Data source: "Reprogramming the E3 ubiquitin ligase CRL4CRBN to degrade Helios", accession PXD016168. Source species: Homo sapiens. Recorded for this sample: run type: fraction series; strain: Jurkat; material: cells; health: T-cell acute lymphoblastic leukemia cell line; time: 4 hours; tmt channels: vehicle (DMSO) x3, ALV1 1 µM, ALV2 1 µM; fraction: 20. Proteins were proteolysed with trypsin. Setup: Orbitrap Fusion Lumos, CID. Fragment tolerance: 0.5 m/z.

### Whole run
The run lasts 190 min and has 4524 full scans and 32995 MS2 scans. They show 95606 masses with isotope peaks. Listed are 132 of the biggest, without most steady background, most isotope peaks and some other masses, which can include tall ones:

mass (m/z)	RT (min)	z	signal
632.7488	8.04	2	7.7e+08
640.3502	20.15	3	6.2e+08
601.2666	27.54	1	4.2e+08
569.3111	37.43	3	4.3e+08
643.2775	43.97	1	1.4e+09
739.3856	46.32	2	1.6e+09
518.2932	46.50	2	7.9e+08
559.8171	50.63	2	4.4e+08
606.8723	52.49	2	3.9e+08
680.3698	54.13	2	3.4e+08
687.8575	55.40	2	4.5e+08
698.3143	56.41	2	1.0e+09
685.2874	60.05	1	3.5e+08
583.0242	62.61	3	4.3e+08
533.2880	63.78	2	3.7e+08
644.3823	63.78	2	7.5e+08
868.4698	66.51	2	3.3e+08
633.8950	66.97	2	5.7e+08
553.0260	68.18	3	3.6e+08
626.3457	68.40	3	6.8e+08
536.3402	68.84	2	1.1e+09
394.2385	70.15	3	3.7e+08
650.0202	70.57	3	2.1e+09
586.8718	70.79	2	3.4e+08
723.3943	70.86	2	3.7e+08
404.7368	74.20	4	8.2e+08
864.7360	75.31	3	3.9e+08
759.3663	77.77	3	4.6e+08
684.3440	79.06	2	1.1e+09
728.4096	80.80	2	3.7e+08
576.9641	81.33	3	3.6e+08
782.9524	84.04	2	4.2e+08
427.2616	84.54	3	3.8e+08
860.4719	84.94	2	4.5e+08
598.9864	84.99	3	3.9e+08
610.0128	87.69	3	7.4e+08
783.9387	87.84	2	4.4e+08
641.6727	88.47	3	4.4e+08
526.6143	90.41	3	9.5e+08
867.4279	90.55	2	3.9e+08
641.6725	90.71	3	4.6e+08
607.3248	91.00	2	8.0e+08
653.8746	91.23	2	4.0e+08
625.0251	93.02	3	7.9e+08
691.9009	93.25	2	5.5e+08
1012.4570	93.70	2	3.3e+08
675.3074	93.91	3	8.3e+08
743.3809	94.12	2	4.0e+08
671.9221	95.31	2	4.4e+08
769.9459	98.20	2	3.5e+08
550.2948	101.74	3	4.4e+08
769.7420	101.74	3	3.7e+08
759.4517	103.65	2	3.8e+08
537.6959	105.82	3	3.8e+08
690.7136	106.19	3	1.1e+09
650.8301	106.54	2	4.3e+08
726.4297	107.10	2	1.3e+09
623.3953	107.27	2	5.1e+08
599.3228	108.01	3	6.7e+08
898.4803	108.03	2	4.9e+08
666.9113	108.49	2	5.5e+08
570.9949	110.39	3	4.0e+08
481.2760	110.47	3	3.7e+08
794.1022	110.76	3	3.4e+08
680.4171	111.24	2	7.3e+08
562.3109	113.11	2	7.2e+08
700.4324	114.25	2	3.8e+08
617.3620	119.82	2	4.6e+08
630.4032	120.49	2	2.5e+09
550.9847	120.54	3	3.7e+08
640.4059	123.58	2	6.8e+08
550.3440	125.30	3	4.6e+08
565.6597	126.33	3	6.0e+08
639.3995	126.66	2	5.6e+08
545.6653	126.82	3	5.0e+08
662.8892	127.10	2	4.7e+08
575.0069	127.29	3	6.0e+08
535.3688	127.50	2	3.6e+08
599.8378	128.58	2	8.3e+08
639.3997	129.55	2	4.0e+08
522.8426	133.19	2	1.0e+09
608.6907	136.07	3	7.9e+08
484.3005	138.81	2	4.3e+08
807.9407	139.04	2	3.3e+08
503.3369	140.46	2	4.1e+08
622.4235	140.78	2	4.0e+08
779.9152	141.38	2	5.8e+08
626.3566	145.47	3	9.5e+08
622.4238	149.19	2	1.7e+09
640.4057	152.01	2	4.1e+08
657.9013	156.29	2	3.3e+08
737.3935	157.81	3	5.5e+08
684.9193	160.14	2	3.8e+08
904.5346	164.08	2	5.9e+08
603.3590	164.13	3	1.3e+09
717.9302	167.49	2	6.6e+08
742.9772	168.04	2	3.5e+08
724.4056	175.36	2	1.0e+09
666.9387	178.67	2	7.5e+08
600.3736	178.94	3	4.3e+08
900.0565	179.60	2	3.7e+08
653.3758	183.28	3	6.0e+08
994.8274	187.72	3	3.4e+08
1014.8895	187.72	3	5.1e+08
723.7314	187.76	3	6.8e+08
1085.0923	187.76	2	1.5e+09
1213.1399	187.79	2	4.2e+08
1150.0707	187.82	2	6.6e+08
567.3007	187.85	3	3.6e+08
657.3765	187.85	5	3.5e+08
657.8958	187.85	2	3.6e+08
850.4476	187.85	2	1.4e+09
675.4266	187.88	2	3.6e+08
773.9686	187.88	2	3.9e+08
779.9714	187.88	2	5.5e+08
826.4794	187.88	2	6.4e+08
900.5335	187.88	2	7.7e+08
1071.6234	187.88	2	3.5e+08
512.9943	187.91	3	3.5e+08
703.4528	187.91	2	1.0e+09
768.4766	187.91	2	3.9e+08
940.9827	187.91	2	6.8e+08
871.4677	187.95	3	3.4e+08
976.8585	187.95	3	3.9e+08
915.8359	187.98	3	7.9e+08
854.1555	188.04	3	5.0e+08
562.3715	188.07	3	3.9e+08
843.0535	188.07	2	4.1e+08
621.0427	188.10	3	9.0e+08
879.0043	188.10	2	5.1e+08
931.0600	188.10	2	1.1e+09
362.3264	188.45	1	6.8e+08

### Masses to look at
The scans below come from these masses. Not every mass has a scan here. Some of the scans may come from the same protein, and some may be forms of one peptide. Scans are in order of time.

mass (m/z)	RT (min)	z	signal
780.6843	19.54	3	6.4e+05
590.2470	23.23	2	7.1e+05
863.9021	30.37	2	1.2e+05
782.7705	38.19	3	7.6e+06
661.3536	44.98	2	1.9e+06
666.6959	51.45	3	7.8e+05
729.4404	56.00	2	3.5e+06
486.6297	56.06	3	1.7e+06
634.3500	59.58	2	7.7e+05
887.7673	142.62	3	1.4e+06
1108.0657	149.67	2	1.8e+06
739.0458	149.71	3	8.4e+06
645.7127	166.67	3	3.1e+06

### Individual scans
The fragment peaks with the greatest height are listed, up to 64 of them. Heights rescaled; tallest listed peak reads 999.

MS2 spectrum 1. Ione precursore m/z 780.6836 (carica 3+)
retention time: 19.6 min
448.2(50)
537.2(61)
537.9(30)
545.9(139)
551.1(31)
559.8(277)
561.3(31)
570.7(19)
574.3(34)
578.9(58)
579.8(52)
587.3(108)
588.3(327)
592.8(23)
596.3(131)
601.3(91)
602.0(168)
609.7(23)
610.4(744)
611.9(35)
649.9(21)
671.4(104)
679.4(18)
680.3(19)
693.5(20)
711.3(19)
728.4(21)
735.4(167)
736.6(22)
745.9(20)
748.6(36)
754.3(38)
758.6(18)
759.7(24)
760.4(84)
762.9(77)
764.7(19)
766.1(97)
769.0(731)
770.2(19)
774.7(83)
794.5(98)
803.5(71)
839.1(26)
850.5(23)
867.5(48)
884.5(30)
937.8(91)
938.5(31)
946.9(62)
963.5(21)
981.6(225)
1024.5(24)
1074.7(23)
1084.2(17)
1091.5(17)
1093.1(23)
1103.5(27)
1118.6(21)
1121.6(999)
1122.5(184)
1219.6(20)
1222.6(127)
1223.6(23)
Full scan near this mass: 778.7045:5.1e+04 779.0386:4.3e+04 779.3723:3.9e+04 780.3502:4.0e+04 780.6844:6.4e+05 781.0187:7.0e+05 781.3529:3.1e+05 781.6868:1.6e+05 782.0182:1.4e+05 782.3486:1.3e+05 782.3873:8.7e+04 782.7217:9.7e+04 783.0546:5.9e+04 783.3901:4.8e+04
Peptide candidates:
1) (tmt)-TTSC(cam)STNHTPSSDASEWSR, 0.99
Protein: Ataxin-1-like (ATXN1L, P0C7T5)
Assigned peaks:
448.2(50) <y3>
537.2(61) <?>
537.9(30) <?>
545.9(139) <?>
551.1(31) <?>
559.8(277) <b8++>
561.3(31) <y10++>
570.7(19) <?>
574.3(34) <?>
578.9(58) <?>
579.8(52) <?>
587.3(108) <?>
588.3(327) <?>
592.8(23) <?>
596.3(131) <?>
601.3(91) <b9-H2O++>
602.0(168) <?>
609.7(23) <?>
610.4(744) <b9++>
611.9(35) <y11++>
649.9(21) <?>
671.4(104) <y12-H2O++>
679.4(18) <b4>
680.3(19) <?>
693.5(20) <?>
711.3(19) <?>
728.4(21) <?>
735.4(167) <y6>
736.6(22) <?>
745.9(20) <b12++>
748.6(36) <?>
754.3(38) <?>
758.6(18) <?>
759.7(24) <?>
760.4(84) <?>
762.9(77) <?>
764.7(19) <?>
766.1(97) <?>
769.0(731) <?>
770.2(19) <?>
774.7(83) <parent-H2O+++>
794.5(98) <b13-H2O++>
803.5(71) <b13++>
839.1(26) <b14++>
850.5(23) <y7>
867.5(48) <b6>
884.5(30) <?>
937.8(91) <?>
938.5(31) <?>
946.9(62) <?>
963.5(21) <b7-H2O>
981.6(225) <b7>
1024.5(24) <y9>
1074.7(23) <?>
1084.2(17) <?>
1091.5(17) <?>
1093.1(23) <?>
1103.5(27) <y10-H2O>
1118.6(21) <b8>
1121.6(999) <y10>
1122.5(184) <y10 13C>
1219.6(20) <b9>
1222.6(127) <y11>
1223.6(23) <y11 13C>

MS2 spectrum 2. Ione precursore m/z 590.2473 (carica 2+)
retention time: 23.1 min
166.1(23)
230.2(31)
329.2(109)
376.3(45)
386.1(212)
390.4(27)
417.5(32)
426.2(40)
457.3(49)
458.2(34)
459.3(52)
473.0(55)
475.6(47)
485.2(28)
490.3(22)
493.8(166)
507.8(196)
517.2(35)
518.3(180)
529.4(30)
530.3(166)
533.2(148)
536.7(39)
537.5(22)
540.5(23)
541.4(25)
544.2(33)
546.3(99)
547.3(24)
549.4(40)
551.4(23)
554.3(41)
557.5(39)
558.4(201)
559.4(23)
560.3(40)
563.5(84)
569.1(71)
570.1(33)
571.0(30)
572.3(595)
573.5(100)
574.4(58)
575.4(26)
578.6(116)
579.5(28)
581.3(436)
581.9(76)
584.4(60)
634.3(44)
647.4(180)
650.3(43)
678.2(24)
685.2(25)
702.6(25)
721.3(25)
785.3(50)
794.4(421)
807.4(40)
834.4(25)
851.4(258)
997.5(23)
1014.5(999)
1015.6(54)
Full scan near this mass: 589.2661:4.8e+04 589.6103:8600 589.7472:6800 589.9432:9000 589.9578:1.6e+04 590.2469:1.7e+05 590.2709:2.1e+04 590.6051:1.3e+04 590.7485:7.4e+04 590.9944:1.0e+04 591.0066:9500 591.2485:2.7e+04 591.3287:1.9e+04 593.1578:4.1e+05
Peptide candidates: no peptide assigned

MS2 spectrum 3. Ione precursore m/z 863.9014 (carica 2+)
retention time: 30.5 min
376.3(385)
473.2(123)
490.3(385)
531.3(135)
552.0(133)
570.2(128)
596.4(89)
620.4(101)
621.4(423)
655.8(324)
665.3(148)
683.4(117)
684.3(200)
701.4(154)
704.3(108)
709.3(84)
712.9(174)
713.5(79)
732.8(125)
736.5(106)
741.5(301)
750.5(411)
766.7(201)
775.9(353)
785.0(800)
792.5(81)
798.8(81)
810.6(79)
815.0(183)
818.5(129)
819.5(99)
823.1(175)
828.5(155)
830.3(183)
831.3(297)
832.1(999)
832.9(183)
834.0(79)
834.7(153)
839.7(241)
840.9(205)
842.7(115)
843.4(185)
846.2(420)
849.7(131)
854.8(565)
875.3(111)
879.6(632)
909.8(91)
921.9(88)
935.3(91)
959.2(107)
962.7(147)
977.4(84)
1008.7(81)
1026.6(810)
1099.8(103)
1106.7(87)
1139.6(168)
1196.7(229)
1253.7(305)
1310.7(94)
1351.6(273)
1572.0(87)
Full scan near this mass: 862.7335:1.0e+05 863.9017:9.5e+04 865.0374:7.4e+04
Peptide candidates:
1) ASSGGGGGGLM(ox)EEMNK(tmt), 0.99
Protein: Ena/VASP-like protein (EVL, Q9UI08)
Assigned peaks:
376.3(385) <y1>
473.2(123) <?>
490.3(385) <y2>
531.3(135) <b8>
552.0(133) <?>
570.2(128) <b9-H2O>
596.4(89) <?>
620.4(101) <?>
621.4(423) <y3>
655.8(324) <y10++>
665.3(148) <?>
683.4(117) <b10-H2O>
684.3(200) <y11++ or b10-NH3>
701.4(154) <b10>
704.3(108) <?>
709.3(84) <?>
712.9(174) <y12++>
713.5(79) <?>
732.8(125) <?>
736.5(106) <?>
741.5(301) <y13++>
750.5(411) <y4>
766.7(201) <?>
775.9(353) <?>
785.0(800) <y14++>
792.5(81) <?>
798.8(81) <?>
810.6(79) <?>
815.0(183) <?>
818.5(129) <?>
819.5(99) <?>
823.1(175) <?>
828.5(155) <y15++>
830.3(183) <?>
831.3(297) <?>
832.1(999) <?>
832.9(183) <?>
834.0(79) <?>
834.7(153) <?>
839.7(241) <?>
840.9(205) <?>
842.7(115) <?>
843.4(185) <?>
846.2(420) <?>
849.7(131) <?>
854.8(565) <parent-H2O++>
875.3(111) <?>
879.6(632) <y5>
909.8(91) <?>
921.9(88) <?>
935.3(91) <?>
959.2(107) <?>
962.7(147) <?>
977.4(84) <b12>
1008.7(81) <?>
1026.6(810) <y6>
1099.8(103) <?>
1106.7(87) <?>
1139.6(168) <y7>
1196.7(229) <y8>
1253.7(305) <y9>
1310.7(94) <y10>
1351.6(273) <b15>
1572.0(87) <?>

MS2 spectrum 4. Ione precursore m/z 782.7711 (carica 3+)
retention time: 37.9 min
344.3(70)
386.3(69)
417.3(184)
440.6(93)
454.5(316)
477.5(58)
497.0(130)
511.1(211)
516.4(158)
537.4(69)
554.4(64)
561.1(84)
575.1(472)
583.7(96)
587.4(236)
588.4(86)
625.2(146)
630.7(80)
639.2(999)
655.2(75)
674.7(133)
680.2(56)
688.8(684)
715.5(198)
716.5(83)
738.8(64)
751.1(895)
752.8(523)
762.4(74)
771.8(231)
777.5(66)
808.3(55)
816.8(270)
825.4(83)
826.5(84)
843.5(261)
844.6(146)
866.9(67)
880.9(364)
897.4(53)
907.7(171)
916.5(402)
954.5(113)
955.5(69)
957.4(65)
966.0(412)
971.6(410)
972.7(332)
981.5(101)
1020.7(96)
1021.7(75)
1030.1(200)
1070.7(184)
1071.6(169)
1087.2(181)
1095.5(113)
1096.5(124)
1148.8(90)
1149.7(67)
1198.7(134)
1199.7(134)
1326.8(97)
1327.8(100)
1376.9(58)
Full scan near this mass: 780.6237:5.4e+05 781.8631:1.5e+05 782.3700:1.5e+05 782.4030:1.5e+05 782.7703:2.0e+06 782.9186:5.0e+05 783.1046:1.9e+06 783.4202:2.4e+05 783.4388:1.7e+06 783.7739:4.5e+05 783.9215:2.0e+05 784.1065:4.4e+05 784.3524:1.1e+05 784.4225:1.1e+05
Peptide candidates:
1) (tmt)-RPAPQQIQQVQQQAVQNR, 0.99
Protein: SWI/SNF-related matrix-associated actin-dependent regulator of chromatin subfamily D member 1 (SMARCD1, Q96GM5)
Assigned peaks:
344.3(70) <?>
386.3(69) <b1>
417.3(184) <y3>
440.6(93) <?>
454.5(316) <b6++>
477.5(58) <?>
497.0(130) <?>
511.1(211) <b7++>
516.4(158) <y4>
537.4(69) <b3-NH3>
554.4(64) <b3>
561.1(84) <?>
575.1(472) <b8++>
583.7(96) <?>
587.4(236) <y5>
588.4(86) <y5 13C>
625.2(146) <?>
630.7(80) <?>
639.2(999) <b9++>
655.2(75) <?>
674.7(133) <?>
680.2(56) <?>
688.8(684) <b10++>
715.5(198) <y6>
716.5(83) <y6 13C>
738.8(64) <?>
751.1(895) <?>
752.8(523) <b11++>
762.4(74) <?>
771.8(231) <?>
777.5(66) <?>
808.3(55) <?>
816.8(270) <b12++>
825.4(83) <y7-H2O>
826.5(84) <y7-NH3>
843.5(261) <y7>
844.6(146) <y7 13C>
866.9(67) <?>
880.9(364) <b13++>
897.4(53) <?>
907.7(171) <b6 or b14-NH3++>
916.5(402) <b14++>
954.5(113) <y8-NH3>
955.5(69) <y8-NH3 13C>
957.4(65) <?>
966.0(412) <b15++>
971.6(410) <y8>
972.7(332) <?>
981.5(101) <?>
1020.7(96) <b7 or b16-H2O++>
1021.7(75) <?>
1030.1(200) <?>
1070.7(184) <y9>
1071.6(169) <?>
1087.2(181) <?>
1095.5(113) <?>
1096.5(124) <?>
1148.8(90) <b8>
1149.7(67) <b8 13C>
1198.7(134) <y10>
1199.7(134) <?>
1326.8(97) <y11>
1327.8(100) <y11 13C>
1376.9(58) <?>

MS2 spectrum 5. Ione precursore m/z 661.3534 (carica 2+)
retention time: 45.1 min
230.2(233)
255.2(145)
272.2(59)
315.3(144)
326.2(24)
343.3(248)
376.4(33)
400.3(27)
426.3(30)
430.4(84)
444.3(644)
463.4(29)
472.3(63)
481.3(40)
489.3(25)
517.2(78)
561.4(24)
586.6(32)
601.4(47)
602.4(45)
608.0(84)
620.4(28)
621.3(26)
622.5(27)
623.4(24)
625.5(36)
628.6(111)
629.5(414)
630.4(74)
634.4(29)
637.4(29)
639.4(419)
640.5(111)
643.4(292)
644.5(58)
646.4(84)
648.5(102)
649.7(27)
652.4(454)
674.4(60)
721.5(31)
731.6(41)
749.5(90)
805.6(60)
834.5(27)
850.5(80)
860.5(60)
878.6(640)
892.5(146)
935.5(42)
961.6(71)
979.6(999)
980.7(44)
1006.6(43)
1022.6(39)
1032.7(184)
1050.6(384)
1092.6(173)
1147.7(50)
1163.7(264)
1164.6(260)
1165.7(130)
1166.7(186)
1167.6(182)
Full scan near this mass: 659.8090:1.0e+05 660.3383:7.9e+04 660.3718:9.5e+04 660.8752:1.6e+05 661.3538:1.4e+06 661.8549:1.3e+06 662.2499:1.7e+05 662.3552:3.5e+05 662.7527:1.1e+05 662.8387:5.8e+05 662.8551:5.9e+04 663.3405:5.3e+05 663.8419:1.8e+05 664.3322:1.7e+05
Peptide candidates:
1) (tmt)-ISSMTETAPR, 0.99
Protein: Isoform 4 of Host cell factor 1 (HCFC1, P51610-4)
Assigned peaks:
230.2(233) <?>
255.2(145) <y2-NH3>
272.2(59) <y2>
315.3(144) <a1>
326.2(24) <y3-NH3>
343.3(248) <y3 or b1>
376.4(33) <?>
400.3(27) <?>
426.3(30) <y4-H2O>
430.4(84) <b2>
444.3(644) <y4>
463.4(29) <?>
472.3(63) <?>
481.3(40) <?>
489.3(25) <a3>
517.2(78) <?>
561.4(24) <?>
586.6(32) <?>
601.4(47) <?>
602.4(45) <?>
608.0(84) <?>
620.4(28) <a4>
621.3(26) <?>
622.5(27) <?>
623.4(24) <?>
625.5(36) <?>
628.6(111) <?>
629.5(414) <?>
630.4(74) <?>
634.4(29) <?>
637.4(29) <?>
639.4(419) <?>
640.5(111) <?>
643.4(292) <?>
644.5(58) <?>
646.4(84) <?>
648.5(102) <b4>
649.7(27) <?>
652.4(454) <parent-H2O++>
674.4(60) <y6>
721.5(31) <a5>
731.6(41) <b5-H2O>
749.5(90) <b5>
805.6(60) <y7>
834.5(27) <?>
850.5(80) <a6>
860.5(60) <b6-H2O>
878.6(640) <b6>
892.5(146) <y8>
935.5(42) <?>
961.6(71) <?>
979.6(999) <y9 or b7>
980.7(44) <?>
1006.6(43) <?>
1022.6(39) <a8>
1032.7(184) <b8-H2O>
1050.6(384) <b8>
1092.6(173) <?>
1147.7(50) <b9>
1163.7(264) <?>
1164.6(260) <?>
1165.7(130) <?>
1166.7(186) <?>
1167.6(182) <?>

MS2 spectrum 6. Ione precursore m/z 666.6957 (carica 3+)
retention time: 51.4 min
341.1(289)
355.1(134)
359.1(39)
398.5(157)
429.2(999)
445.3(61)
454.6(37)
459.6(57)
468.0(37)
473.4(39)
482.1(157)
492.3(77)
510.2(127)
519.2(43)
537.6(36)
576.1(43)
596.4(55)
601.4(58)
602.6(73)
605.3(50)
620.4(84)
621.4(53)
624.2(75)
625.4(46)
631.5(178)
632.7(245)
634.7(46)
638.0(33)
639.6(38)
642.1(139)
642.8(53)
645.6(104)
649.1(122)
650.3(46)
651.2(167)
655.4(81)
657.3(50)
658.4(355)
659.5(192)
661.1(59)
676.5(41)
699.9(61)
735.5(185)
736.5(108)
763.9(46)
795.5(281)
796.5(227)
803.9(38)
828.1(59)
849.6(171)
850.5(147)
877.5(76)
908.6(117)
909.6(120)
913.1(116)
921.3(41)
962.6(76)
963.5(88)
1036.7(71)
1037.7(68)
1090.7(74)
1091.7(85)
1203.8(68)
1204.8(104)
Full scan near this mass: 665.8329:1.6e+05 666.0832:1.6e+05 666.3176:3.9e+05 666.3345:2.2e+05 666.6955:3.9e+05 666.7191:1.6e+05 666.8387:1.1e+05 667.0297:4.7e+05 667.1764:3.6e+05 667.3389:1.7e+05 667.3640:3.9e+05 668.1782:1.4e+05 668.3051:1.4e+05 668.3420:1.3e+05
Peptide candidates:
1) (tmt)-YVQDNIQLHGQQVAR, 0.99
Protein: Methionine synthase reductase (MTRR, Q9UBK8)
Assigned peaks:
341.1(289) <?>
355.1(134) <?>
359.1(39) <?>
398.5(157) <y7++>
429.2(999) <?>
445.3(61) <?>
454.6(37) <?>
459.6(57) <?>
468.0(37) <?>
473.4(39) <y4>
482.1(157) <b6++>
492.3(77) <b2>
510.2(127) <?>
519.2(43) <?>
537.6(36) <?>
576.1(43) <?>
596.4(55) <?>
601.4(58) <y5>
602.6(73) <?>
605.3(50) <?>
620.4(84) <b3>
621.4(53) <?>
624.2(75) <?>
625.4(46) <?>
631.5(178) <?>
632.7(245) <y11++>
634.7(46) <?>
638.0(33) <?>
639.6(38) <?>
642.1(139) <?>
642.8(53) <?>
645.6(104) <?>
649.1(122) <?>
650.3(46) <?>
651.2(167) <?>
655.4(81) <?>
657.3(50) <?>
658.4(355) <y6>
659.5(192) <y6 13C>
661.1(59) <?>
676.5(41) <?>
699.9(61) <?>
735.5(185) <b4>
736.5(108) <b4 13C>
763.9(46) <?>
795.5(281) <y7>
796.5(227) <?>
803.9(38) <?>
828.1(59) <?>
849.6(171) <b5>
850.5(147) <?>
877.5(76) <?>
908.6(117) <y8>
909.6(120) <?>
913.1(116) <?>
921.3(41) <?>
962.6(76) <b6>
963.5(88) <?>
1036.7(71) <y9>
1037.7(68) <?>
1090.7(74) <b7>
1091.7(85) <?>
1203.8(68) <b8>
1204.8(104) <?>

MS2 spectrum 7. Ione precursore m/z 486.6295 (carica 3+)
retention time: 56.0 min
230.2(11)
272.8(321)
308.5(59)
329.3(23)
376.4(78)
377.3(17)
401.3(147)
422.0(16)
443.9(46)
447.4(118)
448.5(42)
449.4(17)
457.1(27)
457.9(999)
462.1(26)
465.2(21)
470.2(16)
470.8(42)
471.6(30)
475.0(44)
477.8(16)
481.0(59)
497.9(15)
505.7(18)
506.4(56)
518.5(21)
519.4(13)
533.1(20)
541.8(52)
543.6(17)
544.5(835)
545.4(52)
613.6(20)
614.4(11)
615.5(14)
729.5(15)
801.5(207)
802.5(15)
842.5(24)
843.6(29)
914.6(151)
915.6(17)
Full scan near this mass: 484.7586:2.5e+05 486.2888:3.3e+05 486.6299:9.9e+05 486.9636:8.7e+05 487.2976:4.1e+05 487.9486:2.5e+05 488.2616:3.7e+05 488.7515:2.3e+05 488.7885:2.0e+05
Peptide candidates:
1) (tmt)-VTENQIPAK(tmt), 0.99
Protein: Anillin (ANLN, Q9NQW6)
Assigned peaks:
230.2(11) <?>
272.8(321) <y3++>
308.5(59) <?>
329.3(23) <?>
376.4(78) <y1>
377.3(17) <y1 13C>
401.3(147) <b5++>
422.0(16) <?>
443.9(46) <?>
447.4(118) <y2>
448.5(42) <y2 13C>
449.4(17) <?>
457.1(27) <?>
457.9(999) <b6++>
462.1(26) <?>
465.2(21) <?>
470.2(16) <?>
470.8(42) <?>
471.6(30) <?>
475.0(44) <?>
477.8(16) <?>
481.0(59) <?>
497.9(15) <?>
505.7(18) <?>
506.4(56) <?>
518.5(21) <?>
519.4(13) <?>
533.1(20) <?>
541.8(52) <?>
543.6(17) <?>
544.5(835) <y3>
545.4(52) <y3 13C>
613.6(20) <?>
614.4(11) <?>
615.5(14) <?>
729.5(15) <?>
801.5(207) <b5>
802.5(15) <b5 13C>
842.5(24) <?>
843.6(29) <?>
914.6(151) <b6>
915.6(17) <b6 13C>

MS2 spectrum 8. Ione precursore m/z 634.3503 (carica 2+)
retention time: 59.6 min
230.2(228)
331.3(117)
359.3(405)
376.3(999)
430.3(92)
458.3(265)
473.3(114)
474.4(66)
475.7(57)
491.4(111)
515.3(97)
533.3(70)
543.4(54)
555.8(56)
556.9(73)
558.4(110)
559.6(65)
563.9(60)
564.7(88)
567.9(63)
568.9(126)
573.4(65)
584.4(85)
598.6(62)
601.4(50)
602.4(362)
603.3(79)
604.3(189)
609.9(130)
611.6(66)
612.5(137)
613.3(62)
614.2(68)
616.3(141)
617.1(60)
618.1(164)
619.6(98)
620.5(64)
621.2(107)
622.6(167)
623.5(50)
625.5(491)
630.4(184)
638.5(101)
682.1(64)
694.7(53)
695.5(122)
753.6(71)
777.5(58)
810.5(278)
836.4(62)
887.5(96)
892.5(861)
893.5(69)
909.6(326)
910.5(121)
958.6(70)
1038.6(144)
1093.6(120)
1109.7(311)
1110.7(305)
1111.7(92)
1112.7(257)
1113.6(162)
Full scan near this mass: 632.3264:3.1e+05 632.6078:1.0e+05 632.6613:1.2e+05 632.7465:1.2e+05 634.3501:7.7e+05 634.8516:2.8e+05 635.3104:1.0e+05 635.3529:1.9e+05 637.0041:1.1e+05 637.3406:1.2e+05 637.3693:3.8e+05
Peptide candidates:
1) (tmt)-EVGDFDK(tmt), 0.99
Protein: S-adenosylmethionine sensor upstream of mTORC1 (SAMTOR, Q1RMZ1)
Assigned peaks:
230.2(228) <?>
331.3(117) <a1>
359.3(405) <b1>
376.3(999) <y1>
430.3(92) <a2>
458.3(265) <b2>
473.3(114) <y2-H2O>
474.4(66) <?>
475.7(57) <?>
491.4(111) <y2>
515.3(97) <b3>
533.3(70) <?>
543.4(54) <?>
555.8(56) <?>
556.9(73) <?>
558.4(110) <?>
559.6(65) <?>
563.9(60) <?>
564.7(88) <?>
567.9(63) <?>
568.9(126) <?>
573.4(65) <?>
584.4(85) <?>
598.6(62) <?>
601.4(50) <?>
602.4(362) <?>
603.3(79) <?>
604.3(189) <?>
609.9(130) <?>
611.6(66) <?>
612.5(137) <?>
613.3(62) <?>
614.2(68) <?>
616.3(141) <?>
617.1(60) <?>
618.1(164) <?>
619.6(98) <?>
620.5(64) <?>
621.2(107) <?>
622.6(167) <?>
623.5(50) <?>
625.5(491) <parent-H2O++>
630.4(184) <b4>
638.5(101) <y3>
682.1(64) <?>
694.7(53) <?>
695.5(122) <?>
753.6(71) <y4>
777.5(58) <b5>
810.5(278) <y5>
836.4(62) <?>
887.5(96) <?>
892.5(861) <b6>
893.5(69) <b6 13C>
909.6(326) <y6>
910.5(121) <y6 13C>
958.6(70) <?>
1038.6(144) <?>
1093.6(120) <?>
1109.7(311) <?>
1110.7(305) <?>
1111.7(92) <?>
1112.7(257) <?>
1113.6(162) <?>

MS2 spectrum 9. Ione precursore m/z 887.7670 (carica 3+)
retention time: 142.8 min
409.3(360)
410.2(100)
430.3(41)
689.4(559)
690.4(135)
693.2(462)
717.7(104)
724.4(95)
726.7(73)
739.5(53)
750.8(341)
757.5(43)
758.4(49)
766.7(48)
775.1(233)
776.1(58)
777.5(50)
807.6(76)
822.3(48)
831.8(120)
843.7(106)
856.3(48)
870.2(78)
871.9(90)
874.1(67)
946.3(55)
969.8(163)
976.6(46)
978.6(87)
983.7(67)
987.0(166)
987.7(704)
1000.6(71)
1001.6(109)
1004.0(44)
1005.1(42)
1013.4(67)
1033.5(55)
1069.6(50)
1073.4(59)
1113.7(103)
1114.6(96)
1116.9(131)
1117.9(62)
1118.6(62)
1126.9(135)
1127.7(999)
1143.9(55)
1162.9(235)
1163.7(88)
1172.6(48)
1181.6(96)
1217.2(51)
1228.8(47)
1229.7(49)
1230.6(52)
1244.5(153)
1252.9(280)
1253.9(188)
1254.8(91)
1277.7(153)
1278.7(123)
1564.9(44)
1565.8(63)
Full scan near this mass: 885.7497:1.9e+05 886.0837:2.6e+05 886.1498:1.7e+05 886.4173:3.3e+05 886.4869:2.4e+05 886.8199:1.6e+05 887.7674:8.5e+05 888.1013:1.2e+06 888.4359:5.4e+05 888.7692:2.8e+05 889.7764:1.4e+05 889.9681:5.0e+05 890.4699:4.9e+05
Peptide candidates:
1) (tmt)-AESGDSLGSEDRDLLYSIDAYR, 0.99
Protein: Anillin (ANLN, Q9NQW6)
Assigned peaks:
409.3(360) <y3>
410.2(100) <y3 13C>
430.3(41) <b2>
689.4(559) <b5>
690.4(135) <b5 13C>
693.2(462) <y11++>
717.7(104) <b12++>
724.4(95) <y6>
726.7(73) <?>
739.5(53) <?>
750.8(341) <y12++>
757.5(43) <?>
758.4(49) <b6-H2O>
766.7(48) <?>
775.1(233) <b13++>
776.1(58) <?>
777.5(50) <?>
807.6(76) <?>
822.3(48) <?>
831.8(120) <b14++>
843.7(106) <?>
856.3(48) <?>
870.2(78) <?>
871.9(90) <?>
874.1(67) <?>
946.3(55) <?>
969.8(163) <b16++>
976.6(46) <?>
978.6(87) <?>
983.7(67) <?>
987.0(166) <y17++>
987.7(704) <?>
1000.6(71) <y8>
1001.6(109) <?>
1004.0(44) <b17-H2O++>
1005.1(42) <?>
1013.4(67) <?>
1033.5(55) <b9>
1069.6(50) <b18++>
1073.4(59) <?>
1113.7(103) <y9>
1114.6(96) <?>
1116.9(131) <y20++>
1117.9(62) <?>
1118.6(62) <?>
1126.9(135) <b19++>
1127.7(999) <?>
1143.9(55) <?>
1162.9(235) <b20++>
1163.7(88) <?>
1172.6(48) <?>
1181.6(96) <?>
1217.2(51) <?>
1228.8(47) <y10>
1229.7(49) <?>
1230.6(52) <?>
1244.5(153) <b21++>
1252.9(280) <?>
1253.9(188) <?>
1254.8(91) <?>
1277.7(153) <b11>
1278.7(123) <b11 13C>
1564.9(44) <?>
1565.8(63) <?>

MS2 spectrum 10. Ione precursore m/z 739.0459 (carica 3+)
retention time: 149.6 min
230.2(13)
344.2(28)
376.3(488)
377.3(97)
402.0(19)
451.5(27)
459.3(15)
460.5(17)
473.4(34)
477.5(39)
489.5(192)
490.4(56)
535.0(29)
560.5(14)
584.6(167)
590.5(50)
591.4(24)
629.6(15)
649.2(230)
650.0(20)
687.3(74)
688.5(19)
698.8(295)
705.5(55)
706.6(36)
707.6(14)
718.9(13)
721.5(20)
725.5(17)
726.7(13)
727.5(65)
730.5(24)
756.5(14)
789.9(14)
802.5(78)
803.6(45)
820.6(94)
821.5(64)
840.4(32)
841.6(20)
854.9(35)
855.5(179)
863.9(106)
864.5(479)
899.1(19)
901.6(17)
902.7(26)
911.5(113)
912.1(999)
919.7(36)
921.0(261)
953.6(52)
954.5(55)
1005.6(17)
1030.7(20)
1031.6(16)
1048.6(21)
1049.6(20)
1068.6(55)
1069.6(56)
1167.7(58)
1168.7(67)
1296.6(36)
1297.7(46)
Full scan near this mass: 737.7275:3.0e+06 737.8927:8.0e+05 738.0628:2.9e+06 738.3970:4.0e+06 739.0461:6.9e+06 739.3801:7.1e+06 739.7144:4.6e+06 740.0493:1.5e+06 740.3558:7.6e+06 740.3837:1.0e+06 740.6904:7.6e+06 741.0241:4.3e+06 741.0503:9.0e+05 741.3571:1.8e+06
Peptide candidates:
1) (tmt)-TAC(cam)YDIDVEVDDTLK(tmt), 0.99
Protein: SWI/SNF-related matrix-associated actin-dependent regulator of chromatin subfamily D member 1 (SMARCD1, Q96GM5)
Assigned peaks:
230.2(13) <?>
344.2(28) <?>
376.3(488) <y1>
377.3(97) <y1 13C>
402.0(19) <?>
451.5(27) <?>
459.3(15) <?>
460.5(17) <?>
473.4(34) <?>
477.5(39) <?>
489.5(192) <y2>
490.4(56) <y2 13C>
535.0(29) <b7++>
560.5(14) <?>
584.6(167) <b8++>
590.5(50) <y3>
591.4(24) <y3 13C>
629.6(15) <?>
649.2(230) <b9++>
650.0(20) <?>
687.3(74) <?>
688.5(19) <?>
698.8(295) <b10++>
705.5(55) <y4>
706.6(36) <?>
707.6(14) <?>
718.9(13) <?>
721.5(20) <?>
725.5(17) <?>
726.7(13) <?>
727.5(65) <?>
730.5(24) <?>
756.5(14) <?>
789.9(14) <?>
802.5(78) <y5-H2O>
803.6(45) <?>
820.6(94) <y5>
821.5(64) <y5 13C>
840.4(32) <b5>
841.6(20) <b5 13C>
854.9(35) <?>
855.5(179) <?>
863.9(106) <b13++>
864.5(479) <?>
899.1(19) <?>
901.6(17) <?>
902.7(26) <y6-NH3>
911.5(113) <b14-H2O++>
912.1(999) <?>
919.7(36) <y6>
921.0(261) <?>
953.6(52) <b6>
954.5(55) <?>
1005.6(17) <?>
1030.7(20) <?>
1031.6(16) <?>
1048.6(21) <y7>
1049.6(20) <?>
1068.6(55) <b7>
1069.6(56) <?>
1167.7(58) <b8>
1168.7(67) <?>
1296.6(36) <b9>
1297.7(46) <?>

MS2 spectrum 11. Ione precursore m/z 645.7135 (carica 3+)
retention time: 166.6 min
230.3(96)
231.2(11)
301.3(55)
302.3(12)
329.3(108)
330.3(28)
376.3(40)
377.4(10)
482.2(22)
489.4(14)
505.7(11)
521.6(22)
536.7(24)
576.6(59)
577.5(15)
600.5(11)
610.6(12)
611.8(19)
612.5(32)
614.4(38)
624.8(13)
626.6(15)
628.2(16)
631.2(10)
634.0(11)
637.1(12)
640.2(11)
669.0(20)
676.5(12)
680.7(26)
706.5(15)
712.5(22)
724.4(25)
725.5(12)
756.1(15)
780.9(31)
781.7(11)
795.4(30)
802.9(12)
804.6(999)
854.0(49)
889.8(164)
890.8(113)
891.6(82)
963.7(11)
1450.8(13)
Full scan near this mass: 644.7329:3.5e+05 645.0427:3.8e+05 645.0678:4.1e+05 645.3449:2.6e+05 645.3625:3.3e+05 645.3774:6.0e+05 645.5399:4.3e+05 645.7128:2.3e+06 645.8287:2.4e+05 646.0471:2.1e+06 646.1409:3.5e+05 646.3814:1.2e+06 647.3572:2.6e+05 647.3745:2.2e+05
Peptide candidates: not identified

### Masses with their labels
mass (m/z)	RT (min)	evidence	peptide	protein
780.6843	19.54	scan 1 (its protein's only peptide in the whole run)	(tmt)-TTSC(cam)STNHTPSSDASEWSR	ATXN1L (rests on one peptide)
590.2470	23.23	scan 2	unlabelled	-
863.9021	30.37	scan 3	ASSGGGGGGLM(ox)EEMNK(tmt)	EVL
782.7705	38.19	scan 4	(tmt)-RPAPQQIQQVQQQAVQNR	SMARCD1
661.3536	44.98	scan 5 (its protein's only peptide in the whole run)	(tmt)-ISSMTETAPR	HCFC1 (rests on one peptide)
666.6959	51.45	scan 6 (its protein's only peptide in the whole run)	(tmt)-YVQDNIQLHGQQVAR	MTRR (rests on one peptide)
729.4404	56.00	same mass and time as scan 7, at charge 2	(tmt)-VTENQIPAK(tmt)	ANLN
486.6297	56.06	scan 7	(tmt)-VTENQIPAK(tmt)	ANLN
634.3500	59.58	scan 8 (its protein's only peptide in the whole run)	(tmt)-EVGDFDK(tmt)	SAMTOR (rests on one peptide)
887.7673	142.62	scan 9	(tmt)-AESGDSLGSEDRDLLYSIDAYR	ANLN
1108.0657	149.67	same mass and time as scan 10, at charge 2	(tmt)-TAC(cam)YDIDVEVDDTLK(tmt)	SMARCD1
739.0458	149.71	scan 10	(tmt)-TAC(cam)YDIDVEVDDTLK(tmt)	SMARCD1
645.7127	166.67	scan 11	unlabelled	-

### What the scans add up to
- Scans 4 and 10: 2 peptides of SWI/SNF-related matrix-associated actin-dependent regulator of chromatin subfamily D member 1 (SMARCD1, Q96GM5). These scans cover residues 102-119 and 387-401 of its 515 residues.
- Scans 7 and 9: 2 peptides of Anillin (ANLN, Q9NQW6). These scans cover residues 492-500 and 656-677 of its 1124 residues.